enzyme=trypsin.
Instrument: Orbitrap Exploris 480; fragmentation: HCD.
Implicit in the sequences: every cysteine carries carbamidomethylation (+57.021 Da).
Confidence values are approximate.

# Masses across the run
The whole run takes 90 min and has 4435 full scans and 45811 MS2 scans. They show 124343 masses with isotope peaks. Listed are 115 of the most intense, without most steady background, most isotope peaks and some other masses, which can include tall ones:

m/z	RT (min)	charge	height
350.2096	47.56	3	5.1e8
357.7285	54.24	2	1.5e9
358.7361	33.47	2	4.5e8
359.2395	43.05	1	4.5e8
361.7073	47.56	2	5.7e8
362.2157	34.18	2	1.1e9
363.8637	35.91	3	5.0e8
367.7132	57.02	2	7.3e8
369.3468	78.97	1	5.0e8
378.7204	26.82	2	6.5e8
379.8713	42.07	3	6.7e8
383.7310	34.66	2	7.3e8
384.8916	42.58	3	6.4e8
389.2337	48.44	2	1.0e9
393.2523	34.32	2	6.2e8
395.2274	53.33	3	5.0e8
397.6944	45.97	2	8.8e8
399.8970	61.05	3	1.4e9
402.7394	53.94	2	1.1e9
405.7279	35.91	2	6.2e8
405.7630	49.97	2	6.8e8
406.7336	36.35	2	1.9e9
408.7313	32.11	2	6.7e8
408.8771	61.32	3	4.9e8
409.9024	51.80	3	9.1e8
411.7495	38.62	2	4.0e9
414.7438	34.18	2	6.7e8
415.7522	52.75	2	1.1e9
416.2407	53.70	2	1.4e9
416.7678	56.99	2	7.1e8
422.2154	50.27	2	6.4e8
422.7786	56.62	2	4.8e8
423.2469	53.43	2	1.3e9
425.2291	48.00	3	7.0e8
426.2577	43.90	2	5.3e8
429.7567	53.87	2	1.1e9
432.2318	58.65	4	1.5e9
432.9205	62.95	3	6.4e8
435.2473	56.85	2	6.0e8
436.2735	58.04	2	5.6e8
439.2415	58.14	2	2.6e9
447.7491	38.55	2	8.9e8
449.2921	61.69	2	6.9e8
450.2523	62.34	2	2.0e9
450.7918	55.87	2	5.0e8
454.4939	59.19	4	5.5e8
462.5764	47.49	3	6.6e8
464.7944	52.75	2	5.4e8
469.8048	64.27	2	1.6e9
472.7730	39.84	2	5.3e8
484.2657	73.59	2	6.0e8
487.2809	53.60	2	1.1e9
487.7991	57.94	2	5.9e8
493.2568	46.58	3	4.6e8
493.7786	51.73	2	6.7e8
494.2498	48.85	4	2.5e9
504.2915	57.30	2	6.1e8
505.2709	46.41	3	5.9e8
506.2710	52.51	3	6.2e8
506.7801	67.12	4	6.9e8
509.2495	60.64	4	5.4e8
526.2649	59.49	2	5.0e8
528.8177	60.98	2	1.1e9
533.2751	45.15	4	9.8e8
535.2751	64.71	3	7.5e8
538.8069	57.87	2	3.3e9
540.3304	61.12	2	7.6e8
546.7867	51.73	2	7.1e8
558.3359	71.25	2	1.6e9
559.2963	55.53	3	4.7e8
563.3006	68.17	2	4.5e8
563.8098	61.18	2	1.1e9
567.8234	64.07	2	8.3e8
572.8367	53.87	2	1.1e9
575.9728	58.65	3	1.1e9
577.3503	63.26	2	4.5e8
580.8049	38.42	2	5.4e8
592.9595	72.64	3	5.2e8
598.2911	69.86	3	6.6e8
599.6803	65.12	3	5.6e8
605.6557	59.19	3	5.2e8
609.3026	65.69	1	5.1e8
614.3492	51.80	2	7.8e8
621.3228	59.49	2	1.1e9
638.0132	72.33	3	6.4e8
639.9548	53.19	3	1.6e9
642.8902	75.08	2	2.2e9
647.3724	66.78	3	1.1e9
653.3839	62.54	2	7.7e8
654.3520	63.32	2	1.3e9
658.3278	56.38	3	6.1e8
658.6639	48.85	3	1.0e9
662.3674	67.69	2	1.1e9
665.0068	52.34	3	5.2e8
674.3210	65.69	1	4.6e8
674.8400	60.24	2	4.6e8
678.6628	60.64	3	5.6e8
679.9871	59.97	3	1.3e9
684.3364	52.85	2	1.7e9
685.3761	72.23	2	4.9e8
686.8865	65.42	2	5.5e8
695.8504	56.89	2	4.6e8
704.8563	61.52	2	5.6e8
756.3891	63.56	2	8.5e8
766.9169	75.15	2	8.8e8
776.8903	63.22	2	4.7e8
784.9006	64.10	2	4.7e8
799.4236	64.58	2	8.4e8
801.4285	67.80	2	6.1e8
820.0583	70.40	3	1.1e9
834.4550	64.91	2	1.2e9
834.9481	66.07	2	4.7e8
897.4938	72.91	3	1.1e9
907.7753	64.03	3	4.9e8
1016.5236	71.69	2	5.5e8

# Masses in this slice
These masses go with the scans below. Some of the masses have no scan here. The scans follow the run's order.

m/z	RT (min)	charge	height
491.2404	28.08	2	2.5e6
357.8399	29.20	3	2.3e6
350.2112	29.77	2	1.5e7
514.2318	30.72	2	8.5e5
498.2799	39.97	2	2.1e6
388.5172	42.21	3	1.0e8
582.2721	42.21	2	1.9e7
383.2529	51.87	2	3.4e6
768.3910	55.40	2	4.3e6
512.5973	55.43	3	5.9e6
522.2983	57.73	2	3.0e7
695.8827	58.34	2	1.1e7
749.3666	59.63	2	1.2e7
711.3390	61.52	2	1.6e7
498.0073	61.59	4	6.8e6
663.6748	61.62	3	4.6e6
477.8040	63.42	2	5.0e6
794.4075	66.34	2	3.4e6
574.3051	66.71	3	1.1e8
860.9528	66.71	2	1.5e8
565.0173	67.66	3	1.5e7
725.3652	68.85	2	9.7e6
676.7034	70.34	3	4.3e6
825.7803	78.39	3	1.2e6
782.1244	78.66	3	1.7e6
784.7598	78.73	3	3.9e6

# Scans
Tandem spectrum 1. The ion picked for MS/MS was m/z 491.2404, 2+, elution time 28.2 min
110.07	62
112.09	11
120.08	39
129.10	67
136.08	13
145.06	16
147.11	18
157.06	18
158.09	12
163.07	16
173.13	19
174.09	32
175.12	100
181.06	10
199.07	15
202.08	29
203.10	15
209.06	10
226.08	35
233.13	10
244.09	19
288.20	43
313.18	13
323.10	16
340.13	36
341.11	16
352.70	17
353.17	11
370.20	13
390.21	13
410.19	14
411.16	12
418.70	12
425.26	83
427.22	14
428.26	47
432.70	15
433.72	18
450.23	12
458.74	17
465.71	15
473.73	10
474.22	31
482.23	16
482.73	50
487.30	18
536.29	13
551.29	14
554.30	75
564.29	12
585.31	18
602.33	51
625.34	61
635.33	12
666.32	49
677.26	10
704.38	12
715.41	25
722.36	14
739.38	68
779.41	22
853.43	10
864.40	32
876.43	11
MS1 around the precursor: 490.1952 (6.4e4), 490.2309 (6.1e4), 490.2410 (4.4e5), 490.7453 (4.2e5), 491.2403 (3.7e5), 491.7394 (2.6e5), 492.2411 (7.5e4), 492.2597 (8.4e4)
Assignments:
  482.73 precursor-NH3²⁺
  120.08 immonium F
  585.31 b5
  163.07 y2
  482.23 precursor-H2O²⁺
  145.06 y2-H2O
  876.43 b8
  112.09 immonium R-NH3
Assignment: KRGENFSGS
Certainty: tentative, 55%
Competing matches: something unlisted (tentative, 45%)

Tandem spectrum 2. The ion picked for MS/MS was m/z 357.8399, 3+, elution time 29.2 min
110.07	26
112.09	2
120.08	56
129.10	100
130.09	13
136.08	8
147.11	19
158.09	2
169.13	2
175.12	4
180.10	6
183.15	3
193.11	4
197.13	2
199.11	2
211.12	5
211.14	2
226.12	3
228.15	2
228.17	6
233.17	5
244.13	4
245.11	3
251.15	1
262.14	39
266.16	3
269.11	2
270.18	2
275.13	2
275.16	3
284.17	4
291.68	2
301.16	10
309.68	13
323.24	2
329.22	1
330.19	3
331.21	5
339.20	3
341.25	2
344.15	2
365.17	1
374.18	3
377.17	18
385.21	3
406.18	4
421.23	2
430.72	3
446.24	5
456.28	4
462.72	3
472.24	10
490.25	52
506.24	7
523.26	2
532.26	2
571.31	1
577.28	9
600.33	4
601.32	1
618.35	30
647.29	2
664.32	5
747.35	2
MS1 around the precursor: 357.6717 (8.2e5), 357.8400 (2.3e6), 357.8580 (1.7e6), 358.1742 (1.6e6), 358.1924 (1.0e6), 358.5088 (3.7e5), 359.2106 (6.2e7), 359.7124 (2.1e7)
Assignments:
  129.10 y1-H2O
  120.08 immonium F
  110.07 immonium H
  147.11 y1
  130.09 y1-NH3
  664.32 y5
  233.17 a2
  211.12 y3²⁺
  406.18 y6²⁺
  284.17 y2
  374.18 y6-CH4SO²⁺
  430.72 y7-CH4SO²⁺
  462.72 y7²⁺
  266.16 y2-H2O
  747.35 y6-CH4SO
  647.29 y5-NH3
  421.23 y3
  532.26 y4-H2O
Assignment: FLM(ox)NEHHK
Certainty: firm, 99%
Competing matches: none

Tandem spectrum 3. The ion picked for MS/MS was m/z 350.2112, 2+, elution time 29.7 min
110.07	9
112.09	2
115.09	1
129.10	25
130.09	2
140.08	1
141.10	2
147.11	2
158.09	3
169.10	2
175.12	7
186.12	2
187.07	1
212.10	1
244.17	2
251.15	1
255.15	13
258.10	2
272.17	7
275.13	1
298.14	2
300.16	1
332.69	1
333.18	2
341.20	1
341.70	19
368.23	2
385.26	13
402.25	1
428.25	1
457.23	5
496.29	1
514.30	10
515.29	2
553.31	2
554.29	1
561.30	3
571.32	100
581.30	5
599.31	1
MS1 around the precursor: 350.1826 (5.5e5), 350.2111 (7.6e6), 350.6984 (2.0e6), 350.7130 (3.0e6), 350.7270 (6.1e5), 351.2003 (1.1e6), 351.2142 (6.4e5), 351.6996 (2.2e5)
Assignments: nothing assigned
Assignment: unidentified

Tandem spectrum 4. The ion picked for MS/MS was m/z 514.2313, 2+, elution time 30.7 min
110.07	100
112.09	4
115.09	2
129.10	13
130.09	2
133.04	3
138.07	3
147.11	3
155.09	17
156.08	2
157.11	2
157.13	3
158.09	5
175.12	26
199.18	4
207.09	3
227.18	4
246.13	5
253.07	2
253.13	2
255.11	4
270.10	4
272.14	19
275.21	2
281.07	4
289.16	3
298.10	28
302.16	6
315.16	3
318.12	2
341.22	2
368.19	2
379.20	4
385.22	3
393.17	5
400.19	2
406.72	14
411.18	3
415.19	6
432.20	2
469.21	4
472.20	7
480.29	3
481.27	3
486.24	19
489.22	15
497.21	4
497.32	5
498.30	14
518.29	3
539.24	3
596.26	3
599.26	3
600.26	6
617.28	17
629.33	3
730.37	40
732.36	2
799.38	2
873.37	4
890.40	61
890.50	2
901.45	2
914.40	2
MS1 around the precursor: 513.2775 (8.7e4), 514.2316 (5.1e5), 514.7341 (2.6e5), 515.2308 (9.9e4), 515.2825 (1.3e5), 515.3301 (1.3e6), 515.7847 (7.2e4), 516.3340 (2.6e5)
Assignments:
  110.07 immonium H
  890.40 y7
  730.37 y6
  298.10 b2
  175.12 y1
  617.28 y5
  489.22 y4
  472.20 y4-NH3
  600.26 y5-NH3
  158.09 y1-NH3
  393.17 b3-H2O
  112.09 immonium R-NH3
  270.10 a2
  873.37 y7-NH3
  596.26 b5
  133.04 immonium C(cam)
  411.18 b3
  539.24 b4
  432.20 y3
  157.11 y1-H2O
  318.12 y2-NH3
Assignment: HCIQGPCR
Certainty: firm, 99%
Competing matches: none

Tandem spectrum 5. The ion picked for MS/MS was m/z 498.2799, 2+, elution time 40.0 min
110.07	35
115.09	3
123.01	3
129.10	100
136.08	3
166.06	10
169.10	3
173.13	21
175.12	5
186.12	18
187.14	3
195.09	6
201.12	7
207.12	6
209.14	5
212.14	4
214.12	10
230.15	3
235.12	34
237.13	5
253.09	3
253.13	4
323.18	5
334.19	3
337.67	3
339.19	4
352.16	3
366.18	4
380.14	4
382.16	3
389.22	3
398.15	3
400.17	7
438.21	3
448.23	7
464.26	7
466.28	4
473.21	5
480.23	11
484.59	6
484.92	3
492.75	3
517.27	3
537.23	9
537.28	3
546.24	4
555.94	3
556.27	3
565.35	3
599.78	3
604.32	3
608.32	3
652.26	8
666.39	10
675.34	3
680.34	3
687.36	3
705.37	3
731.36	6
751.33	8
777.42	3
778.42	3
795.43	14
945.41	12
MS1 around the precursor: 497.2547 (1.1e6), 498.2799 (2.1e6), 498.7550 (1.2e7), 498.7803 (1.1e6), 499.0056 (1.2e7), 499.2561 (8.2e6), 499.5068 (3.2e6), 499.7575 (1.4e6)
Assignments:
  173.13 a2
  795.43 y6
  666.39 y5
  201.12 b2
  175.12 y1
  466.28 y3
  389.22 y6-H2O²⁺
  777.42 y6-H2O
  136.08 immonium Y
  675.34 b6-H2O
  565.35 y4
Assignment: SLETVYKR
Certainty: good, 85%
Competing matches: something unlisted (speculative, 15%)

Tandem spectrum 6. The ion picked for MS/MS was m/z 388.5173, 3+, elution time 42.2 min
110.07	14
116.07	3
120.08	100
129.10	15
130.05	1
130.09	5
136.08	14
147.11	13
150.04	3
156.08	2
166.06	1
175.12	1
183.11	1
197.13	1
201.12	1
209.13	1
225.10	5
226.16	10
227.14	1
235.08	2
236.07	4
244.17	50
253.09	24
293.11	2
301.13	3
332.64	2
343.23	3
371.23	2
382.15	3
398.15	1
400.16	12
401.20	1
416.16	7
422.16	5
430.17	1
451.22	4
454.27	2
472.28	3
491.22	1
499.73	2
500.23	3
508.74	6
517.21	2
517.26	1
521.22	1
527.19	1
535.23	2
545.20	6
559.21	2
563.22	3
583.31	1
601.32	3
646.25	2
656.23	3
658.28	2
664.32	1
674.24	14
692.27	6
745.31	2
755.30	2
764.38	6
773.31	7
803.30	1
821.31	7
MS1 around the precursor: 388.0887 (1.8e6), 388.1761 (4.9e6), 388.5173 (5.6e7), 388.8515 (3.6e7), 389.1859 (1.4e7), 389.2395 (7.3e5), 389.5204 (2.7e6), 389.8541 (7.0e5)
Assignments:
  120.08 immonium F
  244.17 y2
  253.09 int DH
  129.10 y1-H2O
  136.08 immonium Y
  110.07 immonium H
  147.11 y1
  400.16 b3
  226.16 y2-H2O
  416.16 int DHY
  821.31 b6
  508.74 y8²⁺
  545.20 int DHYE
  764.38 y6
  692.27 b5
  422.16 int YEE
  225.10 int DH-CO
  130.09 y1-NH3
  451.22 y7²⁺
  343.23 y3
  563.22 b4
  472.28 y4
  601.32 y5
  382.15 b3-H2O
  301.13 int HY
  559.21 int HYEE
  454.27 y4-H2O
  535.23 a4
  293.11 int YE
  499.73 y8-H2O²⁺
  227.14 y2-NH3
  521.22 int YEEV
  430.17 int HYE
  803.30 b6-H2O
  197.13 int VP
  583.31 y5-H2O
Assignment: FDHYEEVPK
Certainty: firm, 99%
Competing matches: none

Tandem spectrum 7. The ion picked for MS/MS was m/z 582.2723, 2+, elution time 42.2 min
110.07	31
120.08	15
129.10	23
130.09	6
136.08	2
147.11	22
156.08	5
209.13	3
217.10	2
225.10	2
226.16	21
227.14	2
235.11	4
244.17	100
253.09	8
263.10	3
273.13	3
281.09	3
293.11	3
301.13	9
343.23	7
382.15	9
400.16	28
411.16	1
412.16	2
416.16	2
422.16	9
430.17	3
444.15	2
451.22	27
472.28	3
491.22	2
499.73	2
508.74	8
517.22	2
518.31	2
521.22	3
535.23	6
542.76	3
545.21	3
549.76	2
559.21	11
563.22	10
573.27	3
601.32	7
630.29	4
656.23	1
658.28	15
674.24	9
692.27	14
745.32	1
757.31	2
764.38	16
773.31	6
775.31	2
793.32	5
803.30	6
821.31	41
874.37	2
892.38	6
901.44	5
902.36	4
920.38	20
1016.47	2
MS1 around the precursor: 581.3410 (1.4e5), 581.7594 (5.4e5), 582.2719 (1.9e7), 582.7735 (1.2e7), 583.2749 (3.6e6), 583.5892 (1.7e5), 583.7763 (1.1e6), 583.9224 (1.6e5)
Same neutral mass as scan 6, at another charge and at about the same time. Recurring here: scan 6's y1, y2, y3, y4, y5, y6, y7²⁺ and y8²⁺.
Assignments:
  244.17 y2
  821.31 b6
  110.07 immonium H
  400.16 b3
  451.22 y7²⁺
  129.10 y1-H2O
  147.11 y1
  226.16 y2-H2O
  920.38 b7
  764.38 y6
  120.08 immonium F
  692.27 b5
  559.21 int HYEE
  563.22 b4
  422.16 int YEE
  301.13 int HY
  382.15 b3-H2O
  508.74 y8²⁺
  253.09 int DH
  601.32 y5
  343.23 y3
  892.38 a7
  535.23 a4
  803.30 b6-H2O
  130.09 y1-NH3
  793.32 a6
  901.44 y7
  902.36 b7-H2O
  235.11 a2
  573.27 precursor-H2O²⁺
  273.13 int HY-CO
  293.11 int YE
  521.22 int YEEV
  430.17 int HYE
  472.28 y4
  263.10 b2
  416.16 int DHY
  136.08 immonium Y
  227.14 y2-NH3
  225.10 int DH-CO
  1016.47 y8
  499.73 y8-H2O²⁺
  412.16 int HYE-H2O
  411.16 b6²⁺
Assignment: FDHYEEVPK
Certainty: firm, 99%
Competing matches: none

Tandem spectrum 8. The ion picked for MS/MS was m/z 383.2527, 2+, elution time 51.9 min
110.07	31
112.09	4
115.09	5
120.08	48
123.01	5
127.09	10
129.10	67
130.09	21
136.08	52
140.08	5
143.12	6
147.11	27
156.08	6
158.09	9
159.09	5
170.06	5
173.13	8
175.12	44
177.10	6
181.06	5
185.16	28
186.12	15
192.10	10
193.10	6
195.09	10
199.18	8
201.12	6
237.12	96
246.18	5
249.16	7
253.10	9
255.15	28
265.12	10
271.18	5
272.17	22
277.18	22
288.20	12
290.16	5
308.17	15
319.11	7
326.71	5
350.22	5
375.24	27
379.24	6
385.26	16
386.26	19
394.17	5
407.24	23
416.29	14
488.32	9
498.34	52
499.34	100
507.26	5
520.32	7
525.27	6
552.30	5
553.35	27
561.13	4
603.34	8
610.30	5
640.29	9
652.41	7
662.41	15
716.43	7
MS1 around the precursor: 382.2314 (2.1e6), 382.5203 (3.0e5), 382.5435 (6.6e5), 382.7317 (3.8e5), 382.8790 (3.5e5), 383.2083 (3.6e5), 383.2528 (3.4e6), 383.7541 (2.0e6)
Assignments:
  129.10 y1-H2O
  110.07 immonium H
  185.16 a2
  147.11 y1
  553.35 y5
  407.24 b4
  277.18 y5²⁺
  130.09 y1-NH3
  308.17 int HGL
  416.29 y4
  520.32 b5
  652.41 y6
  379.24 a4
  326.71 y6²⁺
  246.18 y2
  350.22 b3
Assignment: LVHGLVK
Certainty: firm, 99%
Competing matches: none

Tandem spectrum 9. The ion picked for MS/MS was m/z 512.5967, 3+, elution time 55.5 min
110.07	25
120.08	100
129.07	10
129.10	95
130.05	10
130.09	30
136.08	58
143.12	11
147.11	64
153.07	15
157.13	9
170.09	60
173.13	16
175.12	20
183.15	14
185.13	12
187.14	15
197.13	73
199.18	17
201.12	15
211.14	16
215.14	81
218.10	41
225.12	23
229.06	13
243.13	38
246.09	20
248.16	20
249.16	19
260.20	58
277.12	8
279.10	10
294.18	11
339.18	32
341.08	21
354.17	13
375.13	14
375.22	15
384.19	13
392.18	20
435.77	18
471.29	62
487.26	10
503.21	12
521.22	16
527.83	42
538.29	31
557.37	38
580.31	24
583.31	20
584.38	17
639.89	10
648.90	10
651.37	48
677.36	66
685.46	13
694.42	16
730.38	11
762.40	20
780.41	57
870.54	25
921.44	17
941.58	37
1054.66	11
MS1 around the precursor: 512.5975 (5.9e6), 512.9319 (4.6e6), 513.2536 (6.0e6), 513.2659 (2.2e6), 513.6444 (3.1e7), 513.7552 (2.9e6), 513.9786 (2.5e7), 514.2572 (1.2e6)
Assignments:
  120.08 immonium F
  129.10 y1-H2O
  677.36 y6
  147.11 y1
  339.18 y6²⁺
  130.09 y1-NH3
  580.31 y5
  583.31 b5
  730.38 b6
  294.18 y2
Assignment: DKPLEFEPGTQFK
Certainty: firm, 99%
Competing matches: none

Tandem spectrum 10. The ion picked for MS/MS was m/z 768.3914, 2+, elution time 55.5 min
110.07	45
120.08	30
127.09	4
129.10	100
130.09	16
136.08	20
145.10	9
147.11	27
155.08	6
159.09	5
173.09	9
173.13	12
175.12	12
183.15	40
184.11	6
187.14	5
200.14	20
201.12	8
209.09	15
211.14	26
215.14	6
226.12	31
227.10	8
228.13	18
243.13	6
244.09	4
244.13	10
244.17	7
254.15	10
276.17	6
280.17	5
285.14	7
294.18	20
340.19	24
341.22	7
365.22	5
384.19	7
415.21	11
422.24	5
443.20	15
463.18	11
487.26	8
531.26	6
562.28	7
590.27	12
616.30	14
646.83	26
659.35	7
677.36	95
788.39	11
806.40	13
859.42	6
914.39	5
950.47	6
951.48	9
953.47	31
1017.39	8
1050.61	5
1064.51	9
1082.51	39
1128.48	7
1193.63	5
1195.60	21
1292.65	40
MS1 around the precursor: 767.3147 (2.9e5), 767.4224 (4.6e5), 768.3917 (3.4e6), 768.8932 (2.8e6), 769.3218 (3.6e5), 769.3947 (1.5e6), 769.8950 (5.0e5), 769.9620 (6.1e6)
The same neutral mass as scan 9, in a different charge state and at about the same time. Recurring here: that scan's y1, y2 and y6.
Assignments:
  129.10 y1-H2O
  677.36 y6
  183.15 int PL-CO
  1292.65 y11
  1082.51 y9
  226.12 b2-H2O
  953.47 y8
  120.08 immonium F
  147.11 y1
  646.83 y11²⁺
  211.14 int PL
  340.19 int PLE
  1195.60 y10
  294.18 y2
  130.09 y1-NH3
  616.30 int PLEFE
  806.40 y7
  788.39 y7-H2O
  244.13 b2
  1064.51 y9-H2O
  227.10 b2-NH3
  487.26 int PLEF
  384.19 int PGTQ
  659.35 y6-H2O
  859.42 b7
  276.17 y2-H2O
  531.26 int PGTQF
  243.13 int LE
  215.14 int LE-CO
  155.08 int PG
  422.24 y3
  127.09 int PG-CO
Assignment: DKPLEFEPGTQFK
Certainty: firm, 99%
Competing matches: none

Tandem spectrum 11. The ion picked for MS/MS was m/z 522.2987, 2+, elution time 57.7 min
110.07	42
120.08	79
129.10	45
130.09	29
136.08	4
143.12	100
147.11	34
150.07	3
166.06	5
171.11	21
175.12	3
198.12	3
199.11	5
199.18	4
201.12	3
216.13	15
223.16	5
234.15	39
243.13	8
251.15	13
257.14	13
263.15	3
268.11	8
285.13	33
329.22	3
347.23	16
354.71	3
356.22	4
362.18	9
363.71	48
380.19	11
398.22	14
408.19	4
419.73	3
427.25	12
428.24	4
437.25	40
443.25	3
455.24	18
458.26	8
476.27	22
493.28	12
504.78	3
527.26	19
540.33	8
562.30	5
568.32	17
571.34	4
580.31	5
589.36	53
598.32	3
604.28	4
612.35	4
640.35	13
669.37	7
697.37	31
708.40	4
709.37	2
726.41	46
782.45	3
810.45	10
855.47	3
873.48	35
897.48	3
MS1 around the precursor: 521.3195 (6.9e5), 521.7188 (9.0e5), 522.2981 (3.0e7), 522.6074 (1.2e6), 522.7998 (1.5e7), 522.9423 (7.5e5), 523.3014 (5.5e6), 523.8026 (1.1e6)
Assignments:
  143.12 a2
  120.08 immonium F
  589.36 y5
  363.71 y6²⁺
  726.41 y6
  129.10 y1-H2O
  110.07 immonium H
  437.25 y7²⁺
  234.15 y2
  873.48 y7
  147.11 y1
  285.13 int FH
  697.37 b6
  130.09 y1-NH3
  476.27 y4
  171.11 b2
  527.26 int FHLE
  455.24 b4
  568.32 b5
  347.23 y3
  216.13 y2-H2O
  398.22 int IFH
  251.15 int HL
  257.14 int FH-CO
  493.28 int HLEL
  427.25 a4
  380.19 int HLE
  810.45 b7
  362.18 int HLE-H2O
  243.13 int LE
  540.33 a5
  458.26 y4-H2O
  669.37 a6
  223.16 int HL-CO
  708.40 y6-H2O
  428.24 y7-H2O²⁺
  571.34 y5-H2O
  356.22 int LEL
  354.71 y6-H2O²⁺
  201.12 int LS
  897.48 b8
  782.45 a7
  329.22 y3-H2O
  855.47 y7-H2O
  443.25 int LELS
Assignment: GIFHLELSK
Certainty: firm, 99%
Competing matches: none

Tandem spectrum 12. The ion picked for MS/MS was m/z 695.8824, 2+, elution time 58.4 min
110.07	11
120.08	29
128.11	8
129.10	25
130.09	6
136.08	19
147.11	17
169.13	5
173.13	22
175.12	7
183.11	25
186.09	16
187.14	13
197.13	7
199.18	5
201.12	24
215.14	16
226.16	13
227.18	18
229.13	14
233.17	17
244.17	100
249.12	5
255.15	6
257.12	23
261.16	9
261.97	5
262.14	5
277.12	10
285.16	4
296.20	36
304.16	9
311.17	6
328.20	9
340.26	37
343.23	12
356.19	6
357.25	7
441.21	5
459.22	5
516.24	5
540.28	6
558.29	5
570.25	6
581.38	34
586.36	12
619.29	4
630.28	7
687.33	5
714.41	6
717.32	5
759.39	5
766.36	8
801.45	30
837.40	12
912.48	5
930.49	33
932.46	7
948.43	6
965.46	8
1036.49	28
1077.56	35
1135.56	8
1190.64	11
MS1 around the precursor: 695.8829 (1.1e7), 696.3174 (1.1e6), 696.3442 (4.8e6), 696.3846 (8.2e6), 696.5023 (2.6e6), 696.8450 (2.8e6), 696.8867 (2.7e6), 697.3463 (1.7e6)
Assignments:
  244.17 y2
  296.20 b3-H2O
  1077.56 y10
  930.49 y9
  801.45 y8
  120.08 immonium F
  183.11 b2-H2O
  129.10 y1-H2O
  201.12 b2
  173.13 a2
  147.11 y1
  233.17 int LF-CO
  186.09 int QG
  215.14 int TL
  187.14 int TL-CO
  226.16 y2-H2O
  586.36 y6
  343.23 y3
  1190.64 y11
  277.12 int FE
  261.16 int LF
  197.13 int VP
  130.09 y1-NH3
  714.41 y7
  249.12 int FE-CO
  169.13 int VP-CO
  912.48 y9-H2O
Assignment: VTLFESQGSVVPK
Certainty: firm, 99%
Competing matches: none

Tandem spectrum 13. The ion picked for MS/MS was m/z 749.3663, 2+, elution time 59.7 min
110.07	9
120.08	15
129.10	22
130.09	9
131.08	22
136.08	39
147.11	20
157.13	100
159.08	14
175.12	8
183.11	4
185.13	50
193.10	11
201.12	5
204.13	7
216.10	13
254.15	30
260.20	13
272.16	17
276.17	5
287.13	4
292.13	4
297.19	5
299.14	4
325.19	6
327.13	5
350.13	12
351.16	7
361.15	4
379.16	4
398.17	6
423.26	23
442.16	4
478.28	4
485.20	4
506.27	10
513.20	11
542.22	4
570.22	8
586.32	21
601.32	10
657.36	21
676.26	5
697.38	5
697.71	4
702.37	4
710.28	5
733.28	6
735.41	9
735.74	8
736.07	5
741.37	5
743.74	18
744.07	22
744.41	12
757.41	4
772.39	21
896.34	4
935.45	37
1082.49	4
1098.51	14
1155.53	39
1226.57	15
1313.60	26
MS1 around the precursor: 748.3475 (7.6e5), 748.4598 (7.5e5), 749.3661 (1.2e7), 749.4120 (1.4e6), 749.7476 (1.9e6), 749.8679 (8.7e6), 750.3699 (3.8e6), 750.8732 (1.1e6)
Assignments:
  157.13 a2
  185.13 b2
  1155.53 y9
  136.08 immonium Y
  935.45 y7
  254.15 b3-H2O
  1313.60 y11
  423.26 y3
  131.08 int SA-CO
  129.10 y1-H2O
  657.36 y5
  586.32 y4
  772.39 y6
  147.11 y1
  272.16 b3
  1226.57 y10
  159.08 int SA
  1098.51 y8
  260.20 y2
  216.10 int SAG
  350.13 int YDA
  513.20 int YYDA
  130.09 y1-NH3
  325.19 b4-H2O
  398.17 int AYY
  201.12 int LS
  327.13 int YY
  299.14 int YY-CO
  442.16 int YYD
  379.16 int SAGY
  292.13 int AGY
  183.11 int LS-H2O
Assignment: ALSAGYYDAYYLK
Certainty: firm, 99%
Competing matches: none

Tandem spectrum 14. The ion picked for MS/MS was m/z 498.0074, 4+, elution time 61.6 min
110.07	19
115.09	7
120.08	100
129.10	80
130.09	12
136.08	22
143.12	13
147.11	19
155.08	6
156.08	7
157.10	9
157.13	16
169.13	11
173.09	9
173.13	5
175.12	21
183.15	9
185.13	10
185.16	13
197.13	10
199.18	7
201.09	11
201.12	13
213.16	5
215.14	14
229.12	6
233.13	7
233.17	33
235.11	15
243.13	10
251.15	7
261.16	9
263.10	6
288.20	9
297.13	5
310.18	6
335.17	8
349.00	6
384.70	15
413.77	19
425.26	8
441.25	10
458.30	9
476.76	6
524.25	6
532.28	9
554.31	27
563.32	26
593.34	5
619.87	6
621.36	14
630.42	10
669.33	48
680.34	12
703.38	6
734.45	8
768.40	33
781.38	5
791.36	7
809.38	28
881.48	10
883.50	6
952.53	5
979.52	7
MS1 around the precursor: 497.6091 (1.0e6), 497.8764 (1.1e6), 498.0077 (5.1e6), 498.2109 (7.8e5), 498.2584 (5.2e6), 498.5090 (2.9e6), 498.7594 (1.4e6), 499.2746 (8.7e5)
Assignments:
  129.10 a2
  669.33 y5
  768.40 y6
  809.38 b8
  554.31 y4
  175.12 y1
  110.07 immonium H
  384.70 y6²⁺
  680.34 b7
  441.25 y7²⁺
  881.48 y7
  532.28 y9-H2O²⁺
  157.10 b2
  288.20 y2
  335.17 y5²⁺
  425.26 y3
  791.36 b8-H2O
  476.76 y8²⁺
  781.38 a8
Assignment: GVLHTGDEVEALVDEHLR
Certainty: firm, 99%
Competing matches: none

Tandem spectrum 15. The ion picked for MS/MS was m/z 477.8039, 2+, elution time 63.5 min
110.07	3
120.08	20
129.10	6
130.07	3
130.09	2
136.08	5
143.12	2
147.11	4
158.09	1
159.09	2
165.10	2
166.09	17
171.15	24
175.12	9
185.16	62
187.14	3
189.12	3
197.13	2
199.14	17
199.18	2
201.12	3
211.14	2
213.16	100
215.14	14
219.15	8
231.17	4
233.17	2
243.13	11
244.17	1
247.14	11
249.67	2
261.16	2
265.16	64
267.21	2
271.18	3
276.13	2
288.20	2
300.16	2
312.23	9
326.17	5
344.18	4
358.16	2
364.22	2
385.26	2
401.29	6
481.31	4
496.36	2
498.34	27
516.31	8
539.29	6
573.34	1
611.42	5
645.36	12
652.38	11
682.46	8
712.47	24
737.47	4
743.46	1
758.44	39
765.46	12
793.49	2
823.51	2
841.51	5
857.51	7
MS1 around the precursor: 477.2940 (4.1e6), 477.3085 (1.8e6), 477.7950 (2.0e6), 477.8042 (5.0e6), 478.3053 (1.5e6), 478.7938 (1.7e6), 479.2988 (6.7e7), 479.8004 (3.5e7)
Assignments:
  498.34 y4
  712.47 y6
  215.14 a2
  243.13 b2
  175.12 y1
  401.29 y3
  326.17 b3-H2O
  611.42 y5
  841.51 y7
  481.31 y4-NH3
  344.18 b3
  271.18 y2-NH3
  288.20 y2
  249.67 y4²⁺
  823.51 y7-H2O
  158.09 y1-NH3
Assignment: LETIPLLR
Certainty: firm, 99%
Competing matches: none

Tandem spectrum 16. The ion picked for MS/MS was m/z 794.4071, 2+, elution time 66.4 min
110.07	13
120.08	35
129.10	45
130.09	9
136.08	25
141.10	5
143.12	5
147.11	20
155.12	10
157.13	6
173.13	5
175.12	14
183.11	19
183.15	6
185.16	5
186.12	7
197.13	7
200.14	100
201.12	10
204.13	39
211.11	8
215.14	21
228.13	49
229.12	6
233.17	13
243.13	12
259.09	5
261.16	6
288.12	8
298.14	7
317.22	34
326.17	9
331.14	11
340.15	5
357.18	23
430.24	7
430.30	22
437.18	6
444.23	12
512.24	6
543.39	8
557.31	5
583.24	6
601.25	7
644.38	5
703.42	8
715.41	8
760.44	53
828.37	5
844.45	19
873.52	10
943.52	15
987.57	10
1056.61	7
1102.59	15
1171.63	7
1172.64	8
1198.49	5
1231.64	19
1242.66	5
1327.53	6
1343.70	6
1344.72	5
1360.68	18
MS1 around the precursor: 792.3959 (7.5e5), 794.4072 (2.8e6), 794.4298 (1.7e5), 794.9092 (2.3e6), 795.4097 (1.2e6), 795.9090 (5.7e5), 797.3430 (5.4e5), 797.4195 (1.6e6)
Assignments:
  200.14 a2
  760.44 y7
  228.13 b2
  129.10 y1-H2O
  204.13 y2
  317.22 y3
  357.18 b3
  430.30 y4
  215.14 int LE-CO
  147.11 y1
  1231.64 y11
  1360.68 y12
  1102.59 y10
  444.23 int IGCI
  243.13 int LE
  331.14 int IGC
  873.52 y8
  987.57 y9
  130.09 y1-NH3
  211.11 b2-NH3
  543.39 y5
  703.42 y6
  601.25 b5
  186.12 y2-H2O
  583.24 b5-H2O
  828.37 b7
  340.15 b3-NH3
  259.09 int EE
Assignment: NLEEDNIGCIILGK
Certainty: firm, 99%
Competing matches: none

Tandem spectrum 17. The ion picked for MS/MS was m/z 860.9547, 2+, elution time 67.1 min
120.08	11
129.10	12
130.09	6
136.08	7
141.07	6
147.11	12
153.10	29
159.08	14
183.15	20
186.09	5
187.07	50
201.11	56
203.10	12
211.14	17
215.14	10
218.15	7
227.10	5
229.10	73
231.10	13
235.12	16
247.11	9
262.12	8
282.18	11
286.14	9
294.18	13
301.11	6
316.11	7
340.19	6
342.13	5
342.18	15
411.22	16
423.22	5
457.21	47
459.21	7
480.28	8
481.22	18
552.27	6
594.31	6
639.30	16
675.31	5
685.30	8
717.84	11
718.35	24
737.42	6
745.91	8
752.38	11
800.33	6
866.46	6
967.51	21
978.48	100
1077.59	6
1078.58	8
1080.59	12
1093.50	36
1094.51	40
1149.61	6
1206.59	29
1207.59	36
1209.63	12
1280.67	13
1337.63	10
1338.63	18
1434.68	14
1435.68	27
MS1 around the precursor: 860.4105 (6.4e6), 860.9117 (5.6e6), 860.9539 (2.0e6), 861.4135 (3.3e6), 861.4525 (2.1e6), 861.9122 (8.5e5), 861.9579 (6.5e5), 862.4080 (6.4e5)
Assignments:
  967.51 y9
  231.10 b2
  1280.67 y12
  1209.63 y11
  203.10 a2
  1080.59 y10
  147.11 y1
  129.10 y1-H2O
  745.91 y14²⁺
  480.28 y4
  218.15 y2
  136.08 immonium Y
  866.46 y8
  737.42 y7
  130.09 y1-NH3
  423.22 b4-H2O
Assignment: TEPLAEITEASVYVAK
Certainty: good, 90%
Competing matches: none

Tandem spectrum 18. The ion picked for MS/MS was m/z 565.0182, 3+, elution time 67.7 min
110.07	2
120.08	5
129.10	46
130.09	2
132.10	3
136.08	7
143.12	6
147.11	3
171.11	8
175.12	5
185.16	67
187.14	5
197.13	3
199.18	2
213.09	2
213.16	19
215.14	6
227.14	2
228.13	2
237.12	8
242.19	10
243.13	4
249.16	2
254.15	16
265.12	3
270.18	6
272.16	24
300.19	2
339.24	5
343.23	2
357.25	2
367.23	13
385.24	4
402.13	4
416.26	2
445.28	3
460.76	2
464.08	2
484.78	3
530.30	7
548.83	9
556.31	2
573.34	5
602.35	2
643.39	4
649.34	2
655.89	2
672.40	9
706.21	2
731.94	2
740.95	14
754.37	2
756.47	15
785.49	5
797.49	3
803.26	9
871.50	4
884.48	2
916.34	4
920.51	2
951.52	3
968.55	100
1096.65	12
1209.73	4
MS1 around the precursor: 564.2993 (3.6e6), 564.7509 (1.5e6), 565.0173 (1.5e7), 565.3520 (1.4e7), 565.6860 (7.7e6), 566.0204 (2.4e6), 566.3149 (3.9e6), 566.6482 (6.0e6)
Assignments:
  968.55 y8
  185.16 a2
  272.16 int GLT
  213.16 b2
  254.15 int GLT-H2O
  756.47 y6
  740.95 y13²⁺
  1096.65 y9
  242.19 a3
  548.83 y9²⁺
  171.11 int IG
  530.30 y4
  270.18 b3
  215.14 int LT
  143.12 int IG-CO
  175.12 y1
  187.14 int LT-CO
  339.24 int LKP
  643.39 y5
  871.50 y7
  385.24 int IGLT
  1209.73 y10
  197.13 int LT-H2O
  797.49 y14²⁺
  484.78 y8²⁺
  951.52 y8-NH3
  228.13 int LN
  655.89 y11²⁺
  731.94 y13-H2O²⁺
  343.23 int TLK
  213.09 int PD
  416.26 y3
Assignment: VIGLTLKPDLLNQIR
Certainty: firm, 99%
Competing matches: none

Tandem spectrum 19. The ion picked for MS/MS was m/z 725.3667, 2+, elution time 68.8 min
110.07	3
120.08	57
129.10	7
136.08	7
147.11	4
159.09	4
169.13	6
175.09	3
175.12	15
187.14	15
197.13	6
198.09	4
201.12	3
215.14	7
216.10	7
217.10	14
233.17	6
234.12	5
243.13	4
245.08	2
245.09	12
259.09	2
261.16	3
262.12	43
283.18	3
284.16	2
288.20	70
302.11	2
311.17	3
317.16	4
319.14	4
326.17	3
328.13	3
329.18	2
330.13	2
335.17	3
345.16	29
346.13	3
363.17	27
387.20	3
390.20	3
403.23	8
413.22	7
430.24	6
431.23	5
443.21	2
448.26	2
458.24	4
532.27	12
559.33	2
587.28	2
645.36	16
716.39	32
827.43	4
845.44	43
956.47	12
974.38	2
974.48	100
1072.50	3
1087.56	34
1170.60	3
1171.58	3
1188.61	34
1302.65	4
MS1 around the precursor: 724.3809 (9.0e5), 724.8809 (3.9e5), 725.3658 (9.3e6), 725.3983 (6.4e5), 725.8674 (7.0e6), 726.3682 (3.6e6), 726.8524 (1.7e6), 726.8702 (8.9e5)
Assignments:
  974.48 y8
  288.20 y2
  120.08 immonium F
  845.44 y7
  262.12 b2
  1188.61 y10
  1087.56 y9
  716.39 y6
  345.16 b3-H2O
  363.17 b3
  645.36 y5
  187.14 int TI-CO
  175.12 y1
  532.27 y4
  245.09 b2-NH3
  956.47 y8-H2O
  403.23 y3
  215.14 int TI
  216.10 int NT
  197.13 int TI-H2O
  234.12 a2
  827.43 y7-H2O
  458.24 b4-H2O
  243.13 int IE
  198.09 int NT-H2O
  1302.65 y11
  335.17 a3
  1171.58 y10-NH3
  311.17 int NTI-H2O
  1170.60 y10-H2O
  330.13 int EEA
  245.08 int ED
  443.21 int IEEA
  259.09 int EE
  587.28 b5-H2O
  329.18 int NTI
Assignment: FNTIEEAIEDIR
Certainty: firm, 99%
Competing matches: none

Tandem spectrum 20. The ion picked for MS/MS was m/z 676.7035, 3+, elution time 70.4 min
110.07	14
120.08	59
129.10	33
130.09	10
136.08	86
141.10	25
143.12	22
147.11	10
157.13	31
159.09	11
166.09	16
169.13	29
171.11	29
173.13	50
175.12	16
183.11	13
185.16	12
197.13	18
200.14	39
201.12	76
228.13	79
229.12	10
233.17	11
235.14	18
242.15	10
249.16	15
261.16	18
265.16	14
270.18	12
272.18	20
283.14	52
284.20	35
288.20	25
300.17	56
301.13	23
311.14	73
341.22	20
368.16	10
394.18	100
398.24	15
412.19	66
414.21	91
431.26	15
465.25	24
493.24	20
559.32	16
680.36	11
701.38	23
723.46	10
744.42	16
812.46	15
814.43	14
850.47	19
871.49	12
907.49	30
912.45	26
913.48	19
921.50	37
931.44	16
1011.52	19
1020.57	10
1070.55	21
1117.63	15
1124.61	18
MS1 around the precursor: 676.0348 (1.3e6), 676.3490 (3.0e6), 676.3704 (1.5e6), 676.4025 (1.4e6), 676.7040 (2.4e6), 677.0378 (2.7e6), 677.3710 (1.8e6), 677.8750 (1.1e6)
Assignments:
  120.08 immonium F
  129.10 y1-H2O
  701.38 y6
  931.44 b8
  871.49 y8
  147.11 y1
  130.09 y1-NH3
Assignment: RMPGVFENILGIPSEQLK
Certainty: tentative, 45%
Competing matches: something unlisted (tentative, 55%)

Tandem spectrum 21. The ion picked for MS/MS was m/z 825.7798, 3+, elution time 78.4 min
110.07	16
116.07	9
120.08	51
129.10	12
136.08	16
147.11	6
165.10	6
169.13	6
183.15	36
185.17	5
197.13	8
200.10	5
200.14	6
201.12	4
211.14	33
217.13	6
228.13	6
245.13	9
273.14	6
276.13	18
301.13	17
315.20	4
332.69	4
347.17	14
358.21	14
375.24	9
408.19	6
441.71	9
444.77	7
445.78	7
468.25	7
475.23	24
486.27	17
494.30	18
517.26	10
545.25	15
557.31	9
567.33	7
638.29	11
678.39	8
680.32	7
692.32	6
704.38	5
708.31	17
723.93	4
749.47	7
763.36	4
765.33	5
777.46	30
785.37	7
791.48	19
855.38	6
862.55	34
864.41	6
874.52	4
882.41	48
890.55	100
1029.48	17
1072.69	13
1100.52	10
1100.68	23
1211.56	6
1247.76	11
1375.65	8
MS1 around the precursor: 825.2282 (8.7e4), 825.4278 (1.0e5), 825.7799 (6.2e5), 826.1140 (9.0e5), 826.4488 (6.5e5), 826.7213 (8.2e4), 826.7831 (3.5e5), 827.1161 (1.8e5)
Assignments:
  890.55 b8
  120.08 immonium F
  882.41 y7
  183.15 int PL-CO
  862.55 a8
  211.14 int PL
  777.46 b7
  475.23 y4
  1100.68 b10
  494.30 b9²⁺
  276.13 int FQ
  301.13 int YH
  1029.48 y8
  708.31 int PFYHY
  486.27 int PIFQ
  110.07 immonium H
  136.08 immonium Y
  545.25 int PFYH
  358.21 int PIF
  347.17 int FQA
  1072.69 a10
  638.29 y5
  1247.76 b11
  1100.52 y9
  245.13 int FP
  557.31 int PIFQA
  441.71 y7²⁺
  678.39 int PDRVPL
  197.13 b2
  1375.65 y11
  468.25 b4
  445.78 b8²⁺
  749.47 a7
  785.37 y6
  567.33 b5
  1211.56 y10-NH3
  169.13 a2
  217.13 int FP-CO
  408.19 int PFY
  273.14 int YH-CO
  200.10 int QA
  765.33 int PFYHYG
  704.38 int PIFQAF
  332.69 b6²⁺
  723.93 b13²⁺
Assignment: VPDRVPLIPIFQAFPFYHYGV
Certainty: firm, 99%
Competing matches: none

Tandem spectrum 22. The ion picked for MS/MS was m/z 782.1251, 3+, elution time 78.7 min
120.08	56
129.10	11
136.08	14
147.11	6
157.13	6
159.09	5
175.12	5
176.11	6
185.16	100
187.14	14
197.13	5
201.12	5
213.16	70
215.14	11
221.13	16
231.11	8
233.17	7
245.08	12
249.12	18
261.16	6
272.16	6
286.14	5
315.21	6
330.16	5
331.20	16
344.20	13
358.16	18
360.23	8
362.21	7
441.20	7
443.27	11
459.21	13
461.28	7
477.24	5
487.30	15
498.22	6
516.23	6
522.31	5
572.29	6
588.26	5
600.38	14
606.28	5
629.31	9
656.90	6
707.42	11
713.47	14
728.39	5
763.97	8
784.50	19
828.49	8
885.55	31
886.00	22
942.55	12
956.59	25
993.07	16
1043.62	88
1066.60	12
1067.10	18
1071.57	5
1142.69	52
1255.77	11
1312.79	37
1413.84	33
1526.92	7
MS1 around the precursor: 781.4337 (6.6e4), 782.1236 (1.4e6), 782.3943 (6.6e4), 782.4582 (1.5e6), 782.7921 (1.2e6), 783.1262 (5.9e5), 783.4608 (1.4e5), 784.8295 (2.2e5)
Assignments:
  185.16 a2
  1043.62 y10
  213.16 b2
  120.08 immonium F
  1142.69 y11
  1312.79 y13
  1413.84 y14
  885.55 y8
  956.59 y9
  886.00 y17²⁺
  784.50 y7
  358.16 int IDE
  1067.10 y20²⁺ 13C
  249.12 int FT
  221.13 int FT-CO
  331.20 y3
  993.07 y19²⁺
  487.30 y4
  600.38 y5
  187.14 int TI-CO
  713.47 y6
  459.21 int TIDE
  344.20 int LFT-H2O
  942.55 y18²⁺
  245.08 int DE
  1066.60 y20²⁺
  129.10 y1-H2O
  215.14 int TI
  707.42 y14²⁺
  443.27 b4-H2O
  1255.77 y12
  763.97 y15²⁺
  828.49 y16²⁺
  360.23 b3
  231.11 int FT-H2O
  362.21 int LFT
  461.28 b4
  233.17 int LF-CO
  1526.92 y15
  272.16 int LTG
  261.16 int LF
  147.11 y1
  656.90 y13²⁺
  477.24 int FTID
  330.16 int TID
  1071.57 b10-H2O
  197.13 int TI-H2O
  522.31 y10²⁺
Assignment: VLFTIDELTGLVSATALLRPSK
Certainty: firm, 99%
Competing matches: none

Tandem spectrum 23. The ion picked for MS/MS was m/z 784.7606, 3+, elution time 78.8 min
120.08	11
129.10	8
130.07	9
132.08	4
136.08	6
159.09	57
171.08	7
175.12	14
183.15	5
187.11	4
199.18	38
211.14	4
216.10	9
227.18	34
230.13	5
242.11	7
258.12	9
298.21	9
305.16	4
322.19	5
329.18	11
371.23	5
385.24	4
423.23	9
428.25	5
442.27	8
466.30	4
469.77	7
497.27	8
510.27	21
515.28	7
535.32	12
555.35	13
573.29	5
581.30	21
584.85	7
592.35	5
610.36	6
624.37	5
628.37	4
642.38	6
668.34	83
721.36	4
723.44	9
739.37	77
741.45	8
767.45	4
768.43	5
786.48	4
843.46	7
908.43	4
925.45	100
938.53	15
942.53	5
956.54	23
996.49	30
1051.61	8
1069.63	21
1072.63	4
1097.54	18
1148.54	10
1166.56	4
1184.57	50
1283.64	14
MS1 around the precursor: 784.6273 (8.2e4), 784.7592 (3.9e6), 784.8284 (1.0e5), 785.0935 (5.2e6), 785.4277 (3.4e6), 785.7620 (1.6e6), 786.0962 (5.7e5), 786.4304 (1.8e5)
Assignments:
  925.45 y8
  668.34 y6
  739.37 y7
  159.09 immonium W
  1184.57 y11
  199.18 a2
  227.18 b2
  996.49 y9
  956.54 b10
  1069.63 b11
  510.27 y4
  581.30 y5
  1097.54 y10
  938.53 b10-H2O
  175.12 y1
  1283.64 y12
  555.35 b6
  120.08 immonium F
  329.18 int SQL
  258.12 int AW
  216.10 int SQ
  723.44 b8-H2O
  298.21 b3
  423.23 y3
  741.45 b8
  442.27 b5
  1051.61 b11-H2O
  642.38 b7
  230.13 int AW-CO
  322.19 y2
  624.37 b7-H2O
  428.25 int VSQL
  1166.56 y11-H2O
  305.16 y2-NH3
  187.11 int SV
  721.36 y7-H2O
  908.43 y8-NH3
  385.24 b4
Assignment: LLASGLSVSQLVSTAWASASTFR
Certainty: firm, 99%
Competing matches: none

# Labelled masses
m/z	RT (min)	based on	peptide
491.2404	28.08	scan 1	KRGENFSGS (uncertain)
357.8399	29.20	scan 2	FLM(ox)NEHHK
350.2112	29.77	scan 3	not assigned
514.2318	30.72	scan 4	HCIQGPCR
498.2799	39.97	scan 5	SLETVYKR
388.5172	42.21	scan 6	FDHYEEVPK
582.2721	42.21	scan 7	FDHYEEVPK
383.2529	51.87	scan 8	LVHGLVK
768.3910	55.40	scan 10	DKPLEFEPGTQFK
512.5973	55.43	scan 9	DKPLEFEPGTQFK
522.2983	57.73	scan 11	GIFHLELSK
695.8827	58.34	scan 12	VTLFESQGSVVPK
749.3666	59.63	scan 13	ALSAGYYDAYYLK
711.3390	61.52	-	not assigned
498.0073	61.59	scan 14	GVLHTGDEVEALVDEHLR
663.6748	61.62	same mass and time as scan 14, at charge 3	GVLHTGDEVEALVDEHLR
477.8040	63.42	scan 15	LETIPLLR
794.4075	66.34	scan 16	NLEEDNIGCIILGK
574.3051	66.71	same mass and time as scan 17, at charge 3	TEPLAEITEASVYVAK
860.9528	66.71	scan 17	TEPLAEITEASVYVAK
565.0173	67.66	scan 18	VIGLTLKPDLLNQIR
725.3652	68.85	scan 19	FNTIEEAIEDIR
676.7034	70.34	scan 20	RMPGVFENILGIPSEQLK (only a guess)
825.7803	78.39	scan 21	VPDRVPLIPIFQAFPFYHYGV
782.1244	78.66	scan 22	VLFTIDELTGLVSATALLRPSK
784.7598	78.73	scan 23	LLASGLSVSQLVSTAWASASTFR